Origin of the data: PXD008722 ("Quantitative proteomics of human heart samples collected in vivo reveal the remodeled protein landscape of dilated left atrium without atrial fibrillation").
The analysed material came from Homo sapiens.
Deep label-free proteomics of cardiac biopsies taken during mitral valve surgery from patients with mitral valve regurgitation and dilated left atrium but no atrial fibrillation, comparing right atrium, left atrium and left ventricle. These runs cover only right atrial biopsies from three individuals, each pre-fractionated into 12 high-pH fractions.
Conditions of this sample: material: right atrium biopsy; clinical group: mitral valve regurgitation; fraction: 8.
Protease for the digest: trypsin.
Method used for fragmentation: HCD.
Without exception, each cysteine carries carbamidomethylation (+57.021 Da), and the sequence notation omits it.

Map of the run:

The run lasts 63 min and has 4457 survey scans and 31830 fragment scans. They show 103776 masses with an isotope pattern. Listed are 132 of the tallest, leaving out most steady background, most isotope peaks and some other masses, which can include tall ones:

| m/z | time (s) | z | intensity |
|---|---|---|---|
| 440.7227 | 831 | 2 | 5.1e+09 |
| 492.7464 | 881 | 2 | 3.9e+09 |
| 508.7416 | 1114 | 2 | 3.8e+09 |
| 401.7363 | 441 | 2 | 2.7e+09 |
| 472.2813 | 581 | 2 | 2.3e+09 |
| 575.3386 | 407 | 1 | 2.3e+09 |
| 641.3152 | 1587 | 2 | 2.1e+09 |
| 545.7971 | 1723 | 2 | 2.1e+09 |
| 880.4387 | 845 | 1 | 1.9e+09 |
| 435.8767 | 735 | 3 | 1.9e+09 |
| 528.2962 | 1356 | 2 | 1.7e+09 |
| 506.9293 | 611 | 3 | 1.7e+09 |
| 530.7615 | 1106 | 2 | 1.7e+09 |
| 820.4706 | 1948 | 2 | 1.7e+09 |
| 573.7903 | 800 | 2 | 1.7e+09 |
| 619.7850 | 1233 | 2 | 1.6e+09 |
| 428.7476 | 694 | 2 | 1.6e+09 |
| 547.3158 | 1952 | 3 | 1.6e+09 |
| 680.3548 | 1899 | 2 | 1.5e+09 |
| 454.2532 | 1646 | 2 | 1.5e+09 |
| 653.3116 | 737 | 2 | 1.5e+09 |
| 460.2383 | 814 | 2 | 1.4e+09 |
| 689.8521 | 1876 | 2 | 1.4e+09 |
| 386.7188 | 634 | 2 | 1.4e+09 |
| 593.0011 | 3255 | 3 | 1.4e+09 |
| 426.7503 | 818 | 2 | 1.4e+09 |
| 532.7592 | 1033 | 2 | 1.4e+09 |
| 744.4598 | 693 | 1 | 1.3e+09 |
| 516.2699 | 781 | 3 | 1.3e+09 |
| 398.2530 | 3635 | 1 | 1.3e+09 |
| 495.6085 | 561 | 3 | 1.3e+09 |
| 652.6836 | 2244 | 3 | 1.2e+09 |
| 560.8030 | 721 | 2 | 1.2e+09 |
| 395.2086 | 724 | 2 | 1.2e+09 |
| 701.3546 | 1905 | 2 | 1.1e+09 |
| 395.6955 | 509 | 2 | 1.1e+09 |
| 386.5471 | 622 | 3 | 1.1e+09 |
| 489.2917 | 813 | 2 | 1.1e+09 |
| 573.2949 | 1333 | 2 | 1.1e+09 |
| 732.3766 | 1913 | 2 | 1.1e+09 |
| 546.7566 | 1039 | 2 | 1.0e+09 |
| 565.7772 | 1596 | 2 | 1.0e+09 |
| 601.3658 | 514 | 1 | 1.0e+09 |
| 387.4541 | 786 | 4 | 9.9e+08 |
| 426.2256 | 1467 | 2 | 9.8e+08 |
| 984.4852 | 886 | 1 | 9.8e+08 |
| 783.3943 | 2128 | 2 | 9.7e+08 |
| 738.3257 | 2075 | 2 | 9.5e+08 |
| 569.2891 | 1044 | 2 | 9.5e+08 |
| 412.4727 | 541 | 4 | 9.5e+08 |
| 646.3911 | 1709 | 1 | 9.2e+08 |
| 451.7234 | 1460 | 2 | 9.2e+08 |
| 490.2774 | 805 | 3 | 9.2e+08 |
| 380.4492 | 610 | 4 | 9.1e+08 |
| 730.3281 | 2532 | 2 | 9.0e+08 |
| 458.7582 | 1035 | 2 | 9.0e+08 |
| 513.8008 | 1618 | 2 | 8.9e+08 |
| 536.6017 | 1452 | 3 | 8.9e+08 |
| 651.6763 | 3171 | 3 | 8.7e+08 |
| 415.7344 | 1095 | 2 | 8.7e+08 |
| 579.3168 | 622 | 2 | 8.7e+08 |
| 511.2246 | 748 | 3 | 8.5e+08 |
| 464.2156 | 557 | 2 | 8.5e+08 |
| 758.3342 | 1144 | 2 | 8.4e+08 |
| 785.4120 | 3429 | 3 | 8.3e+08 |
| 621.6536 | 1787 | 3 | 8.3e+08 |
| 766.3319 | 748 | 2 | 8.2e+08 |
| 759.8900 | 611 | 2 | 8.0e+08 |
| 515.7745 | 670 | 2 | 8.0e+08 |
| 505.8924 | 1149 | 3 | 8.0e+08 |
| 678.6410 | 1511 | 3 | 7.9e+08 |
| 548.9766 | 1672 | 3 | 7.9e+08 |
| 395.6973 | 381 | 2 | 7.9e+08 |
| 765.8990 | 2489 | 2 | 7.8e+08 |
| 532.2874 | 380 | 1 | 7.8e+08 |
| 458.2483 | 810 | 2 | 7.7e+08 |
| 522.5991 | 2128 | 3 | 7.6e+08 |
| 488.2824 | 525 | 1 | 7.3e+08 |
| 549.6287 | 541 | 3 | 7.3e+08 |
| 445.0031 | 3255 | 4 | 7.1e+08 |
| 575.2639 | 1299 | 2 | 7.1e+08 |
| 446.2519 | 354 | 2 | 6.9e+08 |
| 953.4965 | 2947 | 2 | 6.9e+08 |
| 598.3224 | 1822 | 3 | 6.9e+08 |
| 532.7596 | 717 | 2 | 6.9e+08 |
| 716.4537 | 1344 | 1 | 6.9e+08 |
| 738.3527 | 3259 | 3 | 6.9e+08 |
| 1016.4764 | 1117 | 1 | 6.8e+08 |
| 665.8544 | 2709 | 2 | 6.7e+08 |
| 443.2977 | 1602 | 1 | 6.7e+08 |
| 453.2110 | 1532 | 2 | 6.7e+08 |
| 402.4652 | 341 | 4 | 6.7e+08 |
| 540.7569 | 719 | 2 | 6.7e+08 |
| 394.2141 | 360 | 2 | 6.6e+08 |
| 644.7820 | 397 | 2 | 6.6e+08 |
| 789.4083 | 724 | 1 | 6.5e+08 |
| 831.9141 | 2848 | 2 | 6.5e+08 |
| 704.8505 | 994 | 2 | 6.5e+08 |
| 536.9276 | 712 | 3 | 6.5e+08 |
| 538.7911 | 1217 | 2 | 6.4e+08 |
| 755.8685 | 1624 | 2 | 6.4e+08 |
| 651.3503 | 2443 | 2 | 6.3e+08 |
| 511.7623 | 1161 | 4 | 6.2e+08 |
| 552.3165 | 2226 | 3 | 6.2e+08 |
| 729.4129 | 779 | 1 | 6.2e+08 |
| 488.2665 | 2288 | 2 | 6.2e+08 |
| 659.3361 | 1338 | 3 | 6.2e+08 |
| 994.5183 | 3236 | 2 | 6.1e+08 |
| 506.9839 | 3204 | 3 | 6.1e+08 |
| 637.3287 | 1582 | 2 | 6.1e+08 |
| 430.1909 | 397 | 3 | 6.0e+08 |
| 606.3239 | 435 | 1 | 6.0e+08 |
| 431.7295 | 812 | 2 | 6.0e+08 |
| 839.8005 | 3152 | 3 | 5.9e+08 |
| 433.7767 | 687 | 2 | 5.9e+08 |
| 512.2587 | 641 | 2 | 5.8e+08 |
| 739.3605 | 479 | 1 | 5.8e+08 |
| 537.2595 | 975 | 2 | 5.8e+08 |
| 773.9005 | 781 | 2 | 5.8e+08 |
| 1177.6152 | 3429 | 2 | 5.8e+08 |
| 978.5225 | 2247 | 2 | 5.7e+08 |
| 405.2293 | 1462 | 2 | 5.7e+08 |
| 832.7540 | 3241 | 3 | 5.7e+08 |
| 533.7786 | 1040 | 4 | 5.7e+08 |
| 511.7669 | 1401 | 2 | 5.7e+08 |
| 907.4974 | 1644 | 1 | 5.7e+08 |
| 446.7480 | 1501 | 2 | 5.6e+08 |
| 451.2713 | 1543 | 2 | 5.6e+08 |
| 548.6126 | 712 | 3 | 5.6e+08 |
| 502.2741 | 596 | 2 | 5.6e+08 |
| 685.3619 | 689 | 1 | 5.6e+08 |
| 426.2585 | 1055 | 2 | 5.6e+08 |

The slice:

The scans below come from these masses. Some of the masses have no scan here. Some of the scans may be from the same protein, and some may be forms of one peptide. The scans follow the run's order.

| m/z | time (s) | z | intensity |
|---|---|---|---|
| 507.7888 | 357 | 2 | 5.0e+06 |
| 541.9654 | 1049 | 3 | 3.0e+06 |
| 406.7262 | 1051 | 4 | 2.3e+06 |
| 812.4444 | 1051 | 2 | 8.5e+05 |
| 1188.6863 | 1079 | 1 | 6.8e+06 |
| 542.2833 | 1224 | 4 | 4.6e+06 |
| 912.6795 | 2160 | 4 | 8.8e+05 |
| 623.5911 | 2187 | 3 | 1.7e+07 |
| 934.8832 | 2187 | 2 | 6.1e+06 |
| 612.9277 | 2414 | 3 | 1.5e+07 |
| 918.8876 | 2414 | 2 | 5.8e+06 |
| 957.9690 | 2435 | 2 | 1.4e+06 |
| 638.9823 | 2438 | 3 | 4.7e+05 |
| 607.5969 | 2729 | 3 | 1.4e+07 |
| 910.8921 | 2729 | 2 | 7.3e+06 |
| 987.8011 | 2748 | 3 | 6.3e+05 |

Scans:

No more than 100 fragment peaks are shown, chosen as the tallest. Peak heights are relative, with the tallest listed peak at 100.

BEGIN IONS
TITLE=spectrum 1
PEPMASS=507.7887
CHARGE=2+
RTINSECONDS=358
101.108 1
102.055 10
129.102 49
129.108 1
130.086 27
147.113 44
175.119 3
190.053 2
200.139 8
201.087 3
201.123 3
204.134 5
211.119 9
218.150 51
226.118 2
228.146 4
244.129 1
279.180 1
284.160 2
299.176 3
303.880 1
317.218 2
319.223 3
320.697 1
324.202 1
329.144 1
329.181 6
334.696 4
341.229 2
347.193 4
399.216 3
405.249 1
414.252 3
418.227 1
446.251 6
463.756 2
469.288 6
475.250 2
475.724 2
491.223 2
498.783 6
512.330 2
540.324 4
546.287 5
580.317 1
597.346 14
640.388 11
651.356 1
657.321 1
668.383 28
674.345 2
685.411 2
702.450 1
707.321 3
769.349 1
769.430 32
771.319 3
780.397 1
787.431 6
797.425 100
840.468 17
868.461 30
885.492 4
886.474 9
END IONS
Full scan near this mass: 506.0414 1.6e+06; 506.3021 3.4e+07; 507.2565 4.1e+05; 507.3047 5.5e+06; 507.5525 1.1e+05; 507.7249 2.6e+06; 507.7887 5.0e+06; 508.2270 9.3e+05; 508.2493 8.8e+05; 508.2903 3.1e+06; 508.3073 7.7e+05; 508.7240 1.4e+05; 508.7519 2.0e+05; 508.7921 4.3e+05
First choice: ARIQAGAEAK, very high, 99%
Assignments:
101.108: immonium K
102.055: immonium E
129.102: y1-H2O
130.086: y1-NH3
147.113: y1
200.139: y2-H2O
201.087: AE internal
201.123: y2-NH3
211.119: b2-NH3
218.150: y2
228.146: b2
299.176: b6++
324.202: b3-NH3
329.144: AGAE internal
329.181: y3-H2O
334.696: b7++
341.229: b3
347.193: y3
399.216: b8++
418.227: y4
463.756: y9-NH3++
469.288: b4
475.250: y5
498.783: precursor-H2O++
512.330: a5
540.324: b5
546.287: y6
580.317: b6-NH3
597.346: b6
640.388: a7
651.356: b7-NH3
657.321: y7-NH3
668.383: b7
674.345: y7
769.430: a8
780.397: b8-NH3
787.431: y8
797.425: b8
840.468: a9
868.461: b9

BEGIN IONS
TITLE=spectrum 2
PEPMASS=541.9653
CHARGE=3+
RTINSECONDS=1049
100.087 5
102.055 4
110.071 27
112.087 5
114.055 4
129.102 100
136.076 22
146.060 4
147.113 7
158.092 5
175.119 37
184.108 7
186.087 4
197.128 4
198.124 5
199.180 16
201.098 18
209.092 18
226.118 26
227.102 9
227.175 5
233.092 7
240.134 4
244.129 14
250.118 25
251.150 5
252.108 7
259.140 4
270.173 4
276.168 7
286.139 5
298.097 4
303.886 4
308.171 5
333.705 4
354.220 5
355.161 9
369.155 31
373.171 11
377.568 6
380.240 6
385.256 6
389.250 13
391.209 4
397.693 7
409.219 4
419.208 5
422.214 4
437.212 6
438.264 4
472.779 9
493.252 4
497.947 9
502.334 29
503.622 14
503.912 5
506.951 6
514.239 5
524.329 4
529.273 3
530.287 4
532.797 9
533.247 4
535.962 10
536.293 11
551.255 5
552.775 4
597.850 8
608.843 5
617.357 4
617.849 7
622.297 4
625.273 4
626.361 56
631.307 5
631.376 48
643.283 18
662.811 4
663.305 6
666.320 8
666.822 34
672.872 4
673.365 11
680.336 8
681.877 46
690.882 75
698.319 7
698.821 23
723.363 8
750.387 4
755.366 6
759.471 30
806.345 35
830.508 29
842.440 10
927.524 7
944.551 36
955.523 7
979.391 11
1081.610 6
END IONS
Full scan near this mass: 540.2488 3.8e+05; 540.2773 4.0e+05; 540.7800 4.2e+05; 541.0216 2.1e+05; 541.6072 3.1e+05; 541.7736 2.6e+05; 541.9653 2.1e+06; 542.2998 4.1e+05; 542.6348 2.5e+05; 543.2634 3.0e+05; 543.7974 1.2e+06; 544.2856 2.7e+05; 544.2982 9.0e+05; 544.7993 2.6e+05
First choice: N[+0.9840]KEGLHNAKEILTR, very high, 98%
Assignments:
102.055: immonium E
110.071: immonium H
112.087: immonium R-NH3
114.055: b2-NH3++
158.092: y1-NH3
175.119: y1
186.087: NA internal
199.180: IL-CO internal
226.118: b2-H2O
227.102: b2-NH3
227.175: IL internal
244.129: b2
251.150: LH internal
252.108: HN internal
259.140: y2-NH3
276.168: y2
308.171: GLH internal
355.161: b3-H2O
373.171: b3
380.240: y6++
389.250: y3
397.693: b7++
422.214: GLHN internal
437.212: EGLH internal
472.779: y8++
502.334: y4
503.622: y13+++
532.797: y9-NH3++
535.962: precursor-H2O+++
536.293: precursor-NH3+++
552.775: b10-H2O++
597.850: y10++
617.357: y11-H2O++
617.849: y11-NH3++
626.361: y11++
631.376: y5
663.305: b6-NH3
680.336: b6
681.877: y12-H2O++
690.882: y12++
759.471: y6
830.508: y7
927.524: y8-NH3
944.551: y8
1081.610: y9

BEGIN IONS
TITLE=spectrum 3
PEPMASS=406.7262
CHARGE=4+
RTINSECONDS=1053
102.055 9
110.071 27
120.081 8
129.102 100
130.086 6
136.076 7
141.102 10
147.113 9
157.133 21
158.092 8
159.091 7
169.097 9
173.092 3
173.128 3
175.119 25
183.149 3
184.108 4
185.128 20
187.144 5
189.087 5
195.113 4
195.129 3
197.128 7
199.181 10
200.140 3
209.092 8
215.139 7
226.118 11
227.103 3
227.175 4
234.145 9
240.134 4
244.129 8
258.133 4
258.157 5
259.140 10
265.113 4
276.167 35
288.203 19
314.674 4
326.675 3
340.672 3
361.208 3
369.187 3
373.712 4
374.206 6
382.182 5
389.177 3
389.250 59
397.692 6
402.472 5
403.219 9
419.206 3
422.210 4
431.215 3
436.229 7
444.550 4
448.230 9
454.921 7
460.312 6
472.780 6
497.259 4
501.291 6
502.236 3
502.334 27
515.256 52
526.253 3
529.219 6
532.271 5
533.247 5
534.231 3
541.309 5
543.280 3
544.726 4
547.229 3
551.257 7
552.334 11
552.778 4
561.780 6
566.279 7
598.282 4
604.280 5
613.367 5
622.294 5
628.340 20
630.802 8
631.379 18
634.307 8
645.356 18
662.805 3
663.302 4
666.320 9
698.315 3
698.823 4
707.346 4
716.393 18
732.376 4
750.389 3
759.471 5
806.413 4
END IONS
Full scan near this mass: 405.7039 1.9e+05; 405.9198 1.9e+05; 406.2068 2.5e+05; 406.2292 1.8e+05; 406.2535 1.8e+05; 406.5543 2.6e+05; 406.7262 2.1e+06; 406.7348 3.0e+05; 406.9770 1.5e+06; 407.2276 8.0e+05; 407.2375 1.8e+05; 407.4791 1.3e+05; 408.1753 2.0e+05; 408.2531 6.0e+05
The same neutral mass as scan 2, in a different charge state and at about the same time. The peaks in common include that scan's b7++, y1, y2, y3, y4, y5, y6 and y8++.
First choice: N[+0.9840]KEGLHNAKEILTR, high, 95%
Assignments:
102.055: immonium E
110.071: immonium H
158.092: y1-NH3
175.119: y1
195.129: y3++
226.118: b2-H2O
227.103: b2-NH3
244.129: b2
258.157: y2-H2O
259.140: y2-NH3
276.167: y2
340.672: b6++
361.208: y9+++
389.177: b7-NH3++
389.250: y3
397.692: b7++
402.472: precursor-NH3++++
436.229: LHNA internal
472.780: y8++
497.259: b9++
502.334: y4
526.253: b5-NH3
541.309: y9++
543.280: b5
552.778: b10-H2O++
561.780: b10++
613.367: y5-H2O
631.379: y5
759.471: y6

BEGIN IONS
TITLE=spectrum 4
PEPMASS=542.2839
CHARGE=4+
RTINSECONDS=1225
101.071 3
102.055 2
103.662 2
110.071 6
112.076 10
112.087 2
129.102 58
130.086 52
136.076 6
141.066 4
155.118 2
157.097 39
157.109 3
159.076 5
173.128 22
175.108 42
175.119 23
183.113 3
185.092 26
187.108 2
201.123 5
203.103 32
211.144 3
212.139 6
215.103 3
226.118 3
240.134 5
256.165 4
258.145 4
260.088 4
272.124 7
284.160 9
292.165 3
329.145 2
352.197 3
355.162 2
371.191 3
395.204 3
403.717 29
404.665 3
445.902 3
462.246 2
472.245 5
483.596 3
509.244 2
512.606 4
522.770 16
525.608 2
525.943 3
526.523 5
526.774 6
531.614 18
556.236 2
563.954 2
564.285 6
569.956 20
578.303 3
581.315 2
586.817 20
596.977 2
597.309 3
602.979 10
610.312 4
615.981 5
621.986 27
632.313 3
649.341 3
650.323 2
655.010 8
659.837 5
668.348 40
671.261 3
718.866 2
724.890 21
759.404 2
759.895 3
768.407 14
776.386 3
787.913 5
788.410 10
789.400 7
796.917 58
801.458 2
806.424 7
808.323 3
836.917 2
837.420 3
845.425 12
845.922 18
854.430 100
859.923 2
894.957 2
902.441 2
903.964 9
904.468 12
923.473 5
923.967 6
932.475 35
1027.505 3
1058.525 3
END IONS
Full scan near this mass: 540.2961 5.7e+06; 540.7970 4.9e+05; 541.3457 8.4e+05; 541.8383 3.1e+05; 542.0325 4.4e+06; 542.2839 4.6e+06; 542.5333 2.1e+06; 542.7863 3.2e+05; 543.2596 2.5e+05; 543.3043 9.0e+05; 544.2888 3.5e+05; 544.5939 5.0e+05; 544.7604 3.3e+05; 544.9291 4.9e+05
First choice: TTVGVDGSLYKTHPQYSRR with an M+1 precursor, very high, 99%
Assignments:
101.071: immonium Q
110.071: immonium H
112.087: immonium R-NH3
129.102: VG-CO internal
136.076: immonium Y
157.097: VG internal
157.109: y1-H2O
173.128: TV-CO internal
175.108: a2
175.119: y1
183.113: TV-H2O internal
185.092: b2-H2O
187.108: VD-CO internal
201.123: TV internal
203.103: b2
215.103: VD internal
226.118: PQ internal
240.134: TVG-H2O internal
256.165: VGV internal
258.145: TVG internal
260.088: DGS internal
272.124: GVD internal
284.160: b3-H2O
292.165: YK internal
329.145: GVDG internal
371.191: VGVD internal
395.204: y6-NH3++
403.717: y6++
445.902: y10+++
472.245: y7++
483.596: y11+++
512.606: y12+++
522.770: y8++
531.614: y13+++
564.285: y4-NH3
569.956: y14+++
578.303: y9-NH3++
581.315: y4
586.817: y9++
602.979: y15+++
621.986: y16+++
632.313: PQYSR internal
655.010: y17+++
659.837: y10-NH3++
668.348: y10++
724.890: y11++
759.404: y12-H2O++
759.895: y12-NH3++
768.407: y12++
787.913: y13-H2O++
788.410: y6-H2O
789.400: y6-NH3
796.917: y13++
806.424: y6
845.425: y14-H2O++
845.922: y14-NH3++
854.430: y14++
894.957: y15-H2O++
903.964: y15++
904.468: y15++ iso1
923.473: y16-H2O++
923.967: y16-NH3++
932.475: y16++
1027.505: y8-NH3

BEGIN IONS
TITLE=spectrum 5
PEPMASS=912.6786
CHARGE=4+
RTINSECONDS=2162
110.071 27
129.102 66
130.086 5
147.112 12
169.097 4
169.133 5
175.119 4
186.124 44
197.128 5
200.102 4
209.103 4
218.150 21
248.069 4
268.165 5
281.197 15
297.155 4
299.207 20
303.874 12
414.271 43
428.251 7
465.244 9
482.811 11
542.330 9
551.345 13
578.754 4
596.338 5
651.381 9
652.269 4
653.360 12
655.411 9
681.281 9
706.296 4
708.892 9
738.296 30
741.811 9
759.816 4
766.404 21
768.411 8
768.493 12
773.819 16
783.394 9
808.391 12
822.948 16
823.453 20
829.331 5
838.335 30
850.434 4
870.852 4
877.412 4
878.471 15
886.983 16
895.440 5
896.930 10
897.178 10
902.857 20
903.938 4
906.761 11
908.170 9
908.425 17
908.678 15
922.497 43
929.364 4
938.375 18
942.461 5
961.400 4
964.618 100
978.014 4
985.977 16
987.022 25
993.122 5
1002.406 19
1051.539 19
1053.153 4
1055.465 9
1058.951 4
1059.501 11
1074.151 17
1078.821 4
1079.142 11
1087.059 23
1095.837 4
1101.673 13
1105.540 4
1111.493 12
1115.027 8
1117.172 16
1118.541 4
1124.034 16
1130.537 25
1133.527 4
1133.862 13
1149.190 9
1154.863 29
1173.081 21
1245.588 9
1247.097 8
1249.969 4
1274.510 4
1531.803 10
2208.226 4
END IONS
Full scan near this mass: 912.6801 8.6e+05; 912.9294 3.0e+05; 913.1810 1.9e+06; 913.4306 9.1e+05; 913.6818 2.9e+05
First choice: GKLEGADHSCTM[+15.9949]GDAEEAQIDDEAHPVLLQPVAK, very high, 99%
Assignments:
110.071: immonium H
129.102: y1-H2O
130.086: y1-NH3
147.112: y1
169.097: b2-NH3
169.133: PV-CO internal
186.124: b2
197.128: PV internal
200.102: AQ internal
209.103: AH internal
218.150: y2
248.069: SC internal
268.165: PVA internal
281.197: b3-H2O
299.207: b3
414.271: y4
428.251: b4
482.811: y9++
542.330: y5
551.345: y10++
578.754: b11++
651.381: y12++
652.269: b12++
655.411: y6
706.296: b20+++
708.892: y13++
738.296: b14++
766.404: y14++
768.493: y7
773.819: b15++
808.391: b8
822.948: y15++
823.453: y15++ iso1
829.331: b16-H2O++
838.335: b16++
877.412: b9-H2O
878.471: y16-NH3++
886.983: y16++
902.857: b17++
908.170: precursor-H2O++++
908.425: precursor-NH3++++
908.678: precursor-NH3++++ iso1
922.497: y17++
929.364: b18-H2O++
938.375: b18++
964.618: y9
978.014: y18-H2O++
987.022: y18++
993.122: y27+++
1002.406: b19++
1051.539: y19++
1055.465: b10
1058.951: b20++
1074.151: y30+++
1078.821: b30+++
1087.059: y20++
1101.673: y10
1117.172: y31+++
1154.863: y32+++
1173.081: y22++
1531.803: y14

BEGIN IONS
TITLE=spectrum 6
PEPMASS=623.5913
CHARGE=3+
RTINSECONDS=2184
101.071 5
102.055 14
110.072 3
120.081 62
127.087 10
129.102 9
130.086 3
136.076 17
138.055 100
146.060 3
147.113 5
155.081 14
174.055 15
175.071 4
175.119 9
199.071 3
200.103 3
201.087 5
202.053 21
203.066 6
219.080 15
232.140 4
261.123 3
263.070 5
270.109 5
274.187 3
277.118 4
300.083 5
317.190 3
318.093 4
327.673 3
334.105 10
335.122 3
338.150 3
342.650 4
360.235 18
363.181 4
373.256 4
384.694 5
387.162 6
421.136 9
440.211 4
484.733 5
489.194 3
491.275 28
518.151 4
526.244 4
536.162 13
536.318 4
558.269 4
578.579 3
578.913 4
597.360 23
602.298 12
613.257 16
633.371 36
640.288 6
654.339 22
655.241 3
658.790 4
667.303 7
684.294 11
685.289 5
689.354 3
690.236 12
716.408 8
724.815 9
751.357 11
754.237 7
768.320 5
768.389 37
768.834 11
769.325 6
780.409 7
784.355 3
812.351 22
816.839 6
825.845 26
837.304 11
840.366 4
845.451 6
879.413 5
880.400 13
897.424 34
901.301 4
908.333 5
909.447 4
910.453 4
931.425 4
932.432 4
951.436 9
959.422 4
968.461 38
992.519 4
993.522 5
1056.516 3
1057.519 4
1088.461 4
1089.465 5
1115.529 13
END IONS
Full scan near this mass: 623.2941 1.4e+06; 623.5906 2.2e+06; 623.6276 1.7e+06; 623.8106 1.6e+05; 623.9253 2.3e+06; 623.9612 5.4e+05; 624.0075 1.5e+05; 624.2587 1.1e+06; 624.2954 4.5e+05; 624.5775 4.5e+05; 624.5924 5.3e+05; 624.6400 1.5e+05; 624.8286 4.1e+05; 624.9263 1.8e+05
First choice: AM[+15.9949]DSDW[+31.9898]FAENYMGRK, high, 90%
Assignments:
102.055: immonium E
120.081: immonium F
129.102: y1-H2O
130.086: y1-NH3
136.076: immonium Y
147.113: y1
155.081: b2-CH4SO
175.071: DS-CO internal
201.087: AE internal
203.066: DS internal
219.080: b2
263.070: M[+15.9949]D internal
270.109: b3-CH4SO
300.083: DSD-H2O internal
318.093: DSD internal
327.673: y5++
334.105: b3
360.235: y3
384.694: y6++
421.136: b4
440.211: y7-H2O++
484.733: y8++
491.275: y4
518.151: b5-H2O
536.162: b5
558.269: y9++
654.339: y5
658.790: y10-NH3++
667.303: y10++
690.236: b6-CH4SO
724.815: y11++
751.357: y6-NH3
754.237: b6
816.839: y13-H2O++
825.845: y13++
837.304: b7-CH4SO
879.413: y7-H2O
880.400: y7-NH3
897.424: y7
901.301: b7
951.436: y8-NH3
968.461: y8
1115.529: y9

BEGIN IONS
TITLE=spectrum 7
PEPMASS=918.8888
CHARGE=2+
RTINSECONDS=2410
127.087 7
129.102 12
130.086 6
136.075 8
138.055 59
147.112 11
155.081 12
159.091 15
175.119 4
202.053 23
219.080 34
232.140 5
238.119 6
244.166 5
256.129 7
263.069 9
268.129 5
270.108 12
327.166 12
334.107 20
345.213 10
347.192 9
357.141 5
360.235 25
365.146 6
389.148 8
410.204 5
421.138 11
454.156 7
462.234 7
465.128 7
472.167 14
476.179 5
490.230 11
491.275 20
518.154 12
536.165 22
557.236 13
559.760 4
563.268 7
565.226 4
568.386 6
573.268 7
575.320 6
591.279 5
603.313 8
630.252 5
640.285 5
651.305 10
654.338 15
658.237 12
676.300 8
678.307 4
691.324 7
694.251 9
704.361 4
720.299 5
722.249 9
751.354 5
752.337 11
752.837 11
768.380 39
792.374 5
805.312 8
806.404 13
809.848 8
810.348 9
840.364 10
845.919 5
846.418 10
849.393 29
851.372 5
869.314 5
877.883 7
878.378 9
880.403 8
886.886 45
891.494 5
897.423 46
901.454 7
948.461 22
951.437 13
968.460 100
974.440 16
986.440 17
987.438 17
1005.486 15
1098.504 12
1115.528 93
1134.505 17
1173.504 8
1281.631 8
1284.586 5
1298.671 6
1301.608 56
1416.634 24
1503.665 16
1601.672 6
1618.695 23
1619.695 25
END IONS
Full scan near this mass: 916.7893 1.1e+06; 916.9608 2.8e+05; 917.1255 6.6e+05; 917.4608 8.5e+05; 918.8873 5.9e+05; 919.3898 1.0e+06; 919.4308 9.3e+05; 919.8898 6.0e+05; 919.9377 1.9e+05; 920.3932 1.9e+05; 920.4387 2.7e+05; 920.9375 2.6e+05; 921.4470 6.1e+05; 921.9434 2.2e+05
Relative to scan 6, this peptide measures about 31.99 Da lighter. The peaks in common include scan 6's b5, y1, y3, y4, y5, y7, y8 and y9. Shifted by that mass, divided by the ion's charge: that scan's b6 to 722.249, b7 to 869.314, y10++ to 651.305, y13++ to 809.848.
First choice: AM[+15.9949]DSDWFAENYMGRK, very high, 99%
Assignments:
129.102: y1-H2O
130.086: y1-NH3
136.075: immonium Y
147.112: y1
155.081: b2-CH4SO
159.091: immonium W
219.080: b2
263.069: M[+15.9949]D internal
270.108: b3-CH4SO
334.107: b3
357.141: b4-CH4SO
360.235: y3
421.138: b4
465.128: M[+15.9949]DSD internal
472.167: b5-CH4SO
491.275: y4
518.154: b5-H2O
536.165: b5
651.305: y10++
654.338: y5
694.251: a6
722.249: b6
751.354: y6-NH3
752.337: y12++
752.837: y12++ iso1
768.380: y6
805.312: b7-CH4SO
809.848: y13++
810.348: y13++ iso1
869.314: b7
880.403: y7-NH3
886.886: precursor-CH4SO++
897.423: y7
951.437: y8-NH3
968.460: y8
1098.504: y9-NH3
1115.528: y9
1284.586: y10-NH3
1301.608: y10
1416.634: y11
1503.665: y12
1601.672: y13-NH3
1618.695: y13
1619.695: y13 iso1

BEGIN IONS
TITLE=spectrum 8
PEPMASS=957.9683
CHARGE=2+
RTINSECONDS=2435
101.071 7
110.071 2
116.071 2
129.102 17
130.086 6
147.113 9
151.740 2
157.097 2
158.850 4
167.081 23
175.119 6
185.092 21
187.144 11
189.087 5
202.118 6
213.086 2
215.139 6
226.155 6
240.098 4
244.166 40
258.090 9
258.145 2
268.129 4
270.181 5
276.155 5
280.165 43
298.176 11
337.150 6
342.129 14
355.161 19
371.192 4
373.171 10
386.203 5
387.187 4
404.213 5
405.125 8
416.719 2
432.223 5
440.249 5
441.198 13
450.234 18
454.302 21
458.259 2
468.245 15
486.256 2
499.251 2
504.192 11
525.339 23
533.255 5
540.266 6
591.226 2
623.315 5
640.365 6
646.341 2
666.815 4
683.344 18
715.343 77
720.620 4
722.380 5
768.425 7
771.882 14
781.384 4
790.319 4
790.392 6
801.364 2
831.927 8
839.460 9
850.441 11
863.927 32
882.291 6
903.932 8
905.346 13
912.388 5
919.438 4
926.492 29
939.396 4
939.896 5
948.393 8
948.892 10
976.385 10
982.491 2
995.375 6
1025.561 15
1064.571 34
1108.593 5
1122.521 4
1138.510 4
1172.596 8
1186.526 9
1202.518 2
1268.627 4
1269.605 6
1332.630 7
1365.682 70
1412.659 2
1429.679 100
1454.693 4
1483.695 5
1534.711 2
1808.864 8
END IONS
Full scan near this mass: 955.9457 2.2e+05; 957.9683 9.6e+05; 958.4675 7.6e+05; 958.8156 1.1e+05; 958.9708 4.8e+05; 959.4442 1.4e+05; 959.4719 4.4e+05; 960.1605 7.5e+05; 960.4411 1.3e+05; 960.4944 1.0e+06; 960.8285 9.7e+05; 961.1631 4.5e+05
First choice: STPSLPCM[+15.9949]VSAQDAPLPK, very high, 99%
Assignments:
101.071: immonium Q
129.102: y1-H2O
130.086: y1-NH3
147.113: y1
157.097: PS-CO internal
167.081: PS-H2O internal
185.092: PS internal
189.087: b2
226.155: y2-H2O
244.166: y2
258.090: PC internal
258.145: a3
268.129: b3-H2O
280.165: PSL-H2O internal
298.176: PSL internal
355.161: b4-H2O
373.171: b4
386.203: VSAQ internal
405.125: PCM[+15.9949] internal
454.302: y4
458.259: a5
468.245: b5-H2O
486.256: b5
504.192: PCM[+15.9949]V internal
525.339: y5
591.226: PCM[+15.9949]VS internal
640.365: y6
666.815: y12++
683.344: y13-CH4SO++
715.343: y13++
768.425: y7
771.882: y14++
831.927: y16-CH4SO++
839.460: y8
863.927: y16++
926.492: y9
1025.561: y10
1108.593: y11-CH4SO
1172.596: y11
1268.627: y12-CH4SO
1332.630: y12
1365.682: y13-CH4SO
1412.659: y13-NH3
1429.679: y13

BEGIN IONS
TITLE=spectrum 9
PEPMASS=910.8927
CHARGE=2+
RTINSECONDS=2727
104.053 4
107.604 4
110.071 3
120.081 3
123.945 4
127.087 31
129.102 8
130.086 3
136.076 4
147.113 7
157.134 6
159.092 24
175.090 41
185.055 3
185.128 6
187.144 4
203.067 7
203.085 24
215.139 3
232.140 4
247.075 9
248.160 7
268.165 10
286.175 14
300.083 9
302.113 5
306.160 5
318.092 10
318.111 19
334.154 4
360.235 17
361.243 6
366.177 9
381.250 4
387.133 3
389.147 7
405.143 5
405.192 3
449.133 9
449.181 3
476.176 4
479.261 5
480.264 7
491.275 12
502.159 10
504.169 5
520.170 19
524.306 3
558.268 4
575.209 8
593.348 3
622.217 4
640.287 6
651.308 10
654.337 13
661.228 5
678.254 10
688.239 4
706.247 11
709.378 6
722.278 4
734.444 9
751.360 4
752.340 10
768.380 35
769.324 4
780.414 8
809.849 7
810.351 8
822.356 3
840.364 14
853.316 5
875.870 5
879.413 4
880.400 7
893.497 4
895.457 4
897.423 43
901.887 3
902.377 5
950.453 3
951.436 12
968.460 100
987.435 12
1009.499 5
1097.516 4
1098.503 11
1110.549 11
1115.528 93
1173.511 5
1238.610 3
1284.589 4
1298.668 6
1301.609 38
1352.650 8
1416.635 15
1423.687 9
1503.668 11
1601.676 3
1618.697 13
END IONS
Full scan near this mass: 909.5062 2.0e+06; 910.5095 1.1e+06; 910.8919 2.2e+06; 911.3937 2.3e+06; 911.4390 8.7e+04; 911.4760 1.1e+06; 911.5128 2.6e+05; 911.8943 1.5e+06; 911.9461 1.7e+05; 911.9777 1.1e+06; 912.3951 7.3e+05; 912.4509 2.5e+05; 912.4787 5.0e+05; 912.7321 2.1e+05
Against scan 7, this peptide measures about 15.99 Da lighter. Shared peaks include that scan's y9, y10, y10++, y11, y12, y12++, y13 and y13++. Shifted by that mass: that scan's b2 to 203.085, b3 to 318.111, b4 to 405.143, b5 to 520.170, b6 to 706.247.
First choice: AMDSDWFAENYMGRK, very high, 99%
Assignments:
104.053: immonium M
120.081: immonium F
129.102: y1-H2O
130.086: y1-NH3
136.076: immonium Y
147.113: y1
159.092: immonium W
175.090: a2
185.055: DS-H2O internal
203.067: DS internal
203.085: b2
247.075: MD internal
300.083: DSD-H2O internal
302.113: DW internal
306.160: WF-CO internal
318.092: DSD internal
318.111: b3
334.154: WF internal
360.235: y3
387.133: b4-H2O
389.147: SDW internal
405.143: b4
405.192: WFA internal
449.133: MDSD internal
449.181: DWF internal
491.275: y4
502.159: b5-H2O
504.169: DSDW internal
520.170: b5
558.268: y9++
651.308: y10++
654.337: y5
678.254: a6
688.239: b6-H2O
706.247: b6
751.360: y6-NH3
752.340: y12++
768.380: y6
809.849: y13++
810.351: y13++ iso1
853.316: b7
879.413: y7-H2O
880.400: y7-NH3
897.423: y7
901.887: precursor-H2O++
902.377: precursor-NH3++
950.453: y8-H2O
951.436: y8-NH3
968.460: y8
1097.516: y9-H2O
1098.503: y9-NH3
1115.528: y9
1284.589: y10-NH3
1301.609: y10
1416.635: y11
1503.668: y12
1601.676: y13-NH3
1618.697: y13

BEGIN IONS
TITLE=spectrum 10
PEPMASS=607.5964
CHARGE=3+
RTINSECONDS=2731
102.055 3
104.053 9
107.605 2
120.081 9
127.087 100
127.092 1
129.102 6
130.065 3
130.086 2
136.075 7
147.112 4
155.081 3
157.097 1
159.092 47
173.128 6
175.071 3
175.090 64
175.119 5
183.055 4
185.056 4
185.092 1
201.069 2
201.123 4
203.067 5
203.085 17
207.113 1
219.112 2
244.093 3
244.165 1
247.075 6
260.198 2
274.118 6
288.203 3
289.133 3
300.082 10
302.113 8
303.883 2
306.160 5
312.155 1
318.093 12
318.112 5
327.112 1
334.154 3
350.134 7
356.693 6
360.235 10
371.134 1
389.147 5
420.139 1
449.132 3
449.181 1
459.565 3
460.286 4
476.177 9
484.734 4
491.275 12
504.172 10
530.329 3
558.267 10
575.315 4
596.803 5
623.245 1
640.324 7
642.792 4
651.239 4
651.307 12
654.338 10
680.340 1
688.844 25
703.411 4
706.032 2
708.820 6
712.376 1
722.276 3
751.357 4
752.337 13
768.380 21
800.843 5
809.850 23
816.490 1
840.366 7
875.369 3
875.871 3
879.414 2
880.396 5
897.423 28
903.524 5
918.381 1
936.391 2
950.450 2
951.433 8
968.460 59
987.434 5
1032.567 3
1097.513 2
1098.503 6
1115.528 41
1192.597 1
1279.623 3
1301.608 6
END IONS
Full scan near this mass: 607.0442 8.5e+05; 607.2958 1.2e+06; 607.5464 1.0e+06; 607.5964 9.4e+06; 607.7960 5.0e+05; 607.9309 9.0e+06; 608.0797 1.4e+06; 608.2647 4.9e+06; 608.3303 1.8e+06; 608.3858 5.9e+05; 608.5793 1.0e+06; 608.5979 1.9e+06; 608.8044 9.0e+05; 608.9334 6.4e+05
Same neutral mass as scan 9, in a different charge state and at about the same time. Shared peaks include scan 9's y7, y8, y9, y9++, y10, y10++, y12++ and y13++.
First choice: AMDSDWFAENYMGRK, very high, 99%
Assignments:
102.055: immonium E
104.053: immonium M
120.081: immonium F
129.102: y1-H2O
130.086: y1-NH3
136.075: immonium Y
147.112: y1
159.092: immonium W
175.071: DS-CO internal
175.090: a2
185.056: DS-H2O internal
203.067: DS internal
203.085: b2
219.112: FA internal
244.093: EN internal
247.075: MD internal
274.118: DW-CO internal
300.082: DSD-H2O internal
302.113: DW internal
306.160: WF-CO internal
318.093: DSD internal
318.112: b3
334.154: WF internal
360.235: y3
371.134: SDW-H2O internal
389.147: SDW internal
449.132: MDSD internal
449.181: DWF internal
484.734: y8++
491.275: y4
504.172: DSDW internal
558.267: y9++
642.792: y10-NH3++
651.307: y10++
654.338: y5
708.820: y11++
751.357: y6-NH3
752.337: y12++
768.380: y6
800.843: y13-H2O++
809.850: y13++
875.369: y14++
875.871: y14++ iso1
879.414: y7-H2O
880.396: y7-NH3
897.423: y7
950.450: y8-H2O
951.433: y8-NH3
968.460: y8
1097.513: y9-H2O
1098.503: y9-NH3
1115.528: y9
1301.608: y10
Further peaks fit a co-eluting peptide: YADLTEDQLPSCESLKDTIAR [z=4] - y1 175.119, b3 350.134, y4 460.286, y5 575.315, y6 703.411, y7 816.490, y8 903.524, b8 936.391, y9 1032.567, y10 1192.597, y11 1279.623

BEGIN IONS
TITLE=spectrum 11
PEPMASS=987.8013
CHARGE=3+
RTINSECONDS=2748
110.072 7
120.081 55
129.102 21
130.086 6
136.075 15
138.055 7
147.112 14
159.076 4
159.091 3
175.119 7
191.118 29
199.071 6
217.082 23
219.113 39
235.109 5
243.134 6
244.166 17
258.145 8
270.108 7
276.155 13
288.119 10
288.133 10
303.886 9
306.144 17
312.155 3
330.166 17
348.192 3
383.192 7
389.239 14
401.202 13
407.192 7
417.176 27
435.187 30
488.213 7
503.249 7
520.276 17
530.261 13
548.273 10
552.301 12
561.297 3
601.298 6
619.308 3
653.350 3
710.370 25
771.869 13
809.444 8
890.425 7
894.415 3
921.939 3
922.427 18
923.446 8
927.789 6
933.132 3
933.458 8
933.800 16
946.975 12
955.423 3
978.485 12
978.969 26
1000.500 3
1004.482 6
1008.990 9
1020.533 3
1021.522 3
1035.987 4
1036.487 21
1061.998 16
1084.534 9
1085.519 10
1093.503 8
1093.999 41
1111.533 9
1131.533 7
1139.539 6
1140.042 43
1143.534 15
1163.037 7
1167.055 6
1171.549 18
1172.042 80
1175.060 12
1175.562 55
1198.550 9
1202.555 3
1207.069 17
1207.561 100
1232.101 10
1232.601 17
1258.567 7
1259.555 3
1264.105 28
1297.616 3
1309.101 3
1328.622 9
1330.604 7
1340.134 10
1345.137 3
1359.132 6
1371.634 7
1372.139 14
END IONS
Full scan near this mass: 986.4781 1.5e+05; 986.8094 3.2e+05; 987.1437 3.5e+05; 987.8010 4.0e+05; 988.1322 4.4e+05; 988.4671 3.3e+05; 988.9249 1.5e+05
First choice: FASEIAGVDDLGTTGRGN[+0.9840]DM[+15.9949]QVGTYIEK, low, 55%; or FASEIAGVDDLGTTGRGNDM[+15.9949]Q[+0.9840]VGTYIEK, low, 40%
Too few site-determining ions to place the modification firmly.
Assignments (first sequence):
120.081: immonium F
129.102: y1-H2O
130.086: y1-NH3
136.075: immonium Y
147.112: y1
159.076: AS internal
191.118: a2
199.071: SE-H2O internal
217.082: SE internal
219.113: b2
243.134: EI internal
258.145: y2-H2O
270.108: ASE-H2O internal
276.155: y2
288.119: ASE internal
288.133: b3-H2O
306.144: b3
312.155: SEI-H2O internal
330.166: SEI internal
389.239: y3
401.202: ASEI internal
407.192: a4
417.176: b4-H2O
435.187: b4
520.276: a5
530.261: b5-H2O
548.273: b5
552.301: y4
601.298: b6-H2O
619.308: b6
653.350: y5
710.370: y6
809.444: y7
890.425: b9
922.427: y17++
946.975: y18-CH4SO++
978.969: y18++
1004.482: y19-CH4SO++
1020.533: y9-CH4SO
1036.487: y19++
1061.998: y20-CH4SO++
1084.534: y9
1093.999: y20++
1111.533: y21-CH4SO++
1140.042: y22-CH4SO++
1143.534: y21++
1163.037: y22-H2O++
1172.042: y22++
1175.562: b12
1198.550: y23-H2O++
1207.561: y23++
1232.101: y24-CH4SO++
1232.601: y24-CH4SO++ iso1
1264.105: y24++
1328.622: y25++
1340.134: y26-CH4SO++
1372.139: y26++

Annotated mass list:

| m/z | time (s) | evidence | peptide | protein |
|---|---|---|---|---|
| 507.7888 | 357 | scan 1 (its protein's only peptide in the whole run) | ARIQAGAEAK | MAGED2 (rests on one peptide) |
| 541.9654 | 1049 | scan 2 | N[+0.9840]KEGLHNAKEILTR | HK1 |
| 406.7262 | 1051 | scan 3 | N[+0.9840]KEGLHNAKEILTR | HK1 |
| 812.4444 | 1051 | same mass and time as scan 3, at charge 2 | N[+0.9840]KEGLHNAKEILTR | HK1 |
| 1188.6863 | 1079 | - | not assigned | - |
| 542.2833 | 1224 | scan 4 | TTVGVDGSLYKTHPQYSRR with an M+1 precursor | HK1 |
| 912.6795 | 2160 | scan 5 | GKLEGADHSCTM[+15.9949]GDAEEAQIDDEAHPVLLQPVAK | AKAP13 |
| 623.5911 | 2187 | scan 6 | AM[+15.9949]DSDW[+31.9898]FAENYMGRK | HADHB |
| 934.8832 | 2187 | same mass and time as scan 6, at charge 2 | AM[+15.9949]DSDW[+31.9898]FAENYMGRK | HADHB |
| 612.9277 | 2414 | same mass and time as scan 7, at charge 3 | AM[+15.9949]DSDWFAENYMGRK | HADHB |
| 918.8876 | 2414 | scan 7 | AM[+15.9949]DSDWFAENYMGRK | HADHB |
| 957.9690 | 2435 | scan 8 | STPSLPCM[+15.9949]VSAQDAPLPK | AKAP13 |
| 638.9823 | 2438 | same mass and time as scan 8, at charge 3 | STPSLPCM[+15.9949]VSAQDAPLPK | AKAP13 |
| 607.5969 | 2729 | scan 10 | AMDSDWFAENYMGRK | HADHB |
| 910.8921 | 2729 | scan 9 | AMDSDWFAENYMGRK | HADHB |
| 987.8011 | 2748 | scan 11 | FASEIAGVDDLGTTGRGN[+0.9840]DM[+15.9949]QVGTYIEK (site uncertain) | NDUFS1 |

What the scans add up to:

- Scans 2, 3 and 4: 2 peptides of Hexokinase-1 (HK1, P19367). These scans cover residues 345-358 and 408-426 of its 917 residues.
- Scans 5 and 8: 2 peptides of A-kinase anchor protein 13 (AKAP13, Q12802). These scans cover residues 1160-1193 and 1226-1243 of its 2813 residues.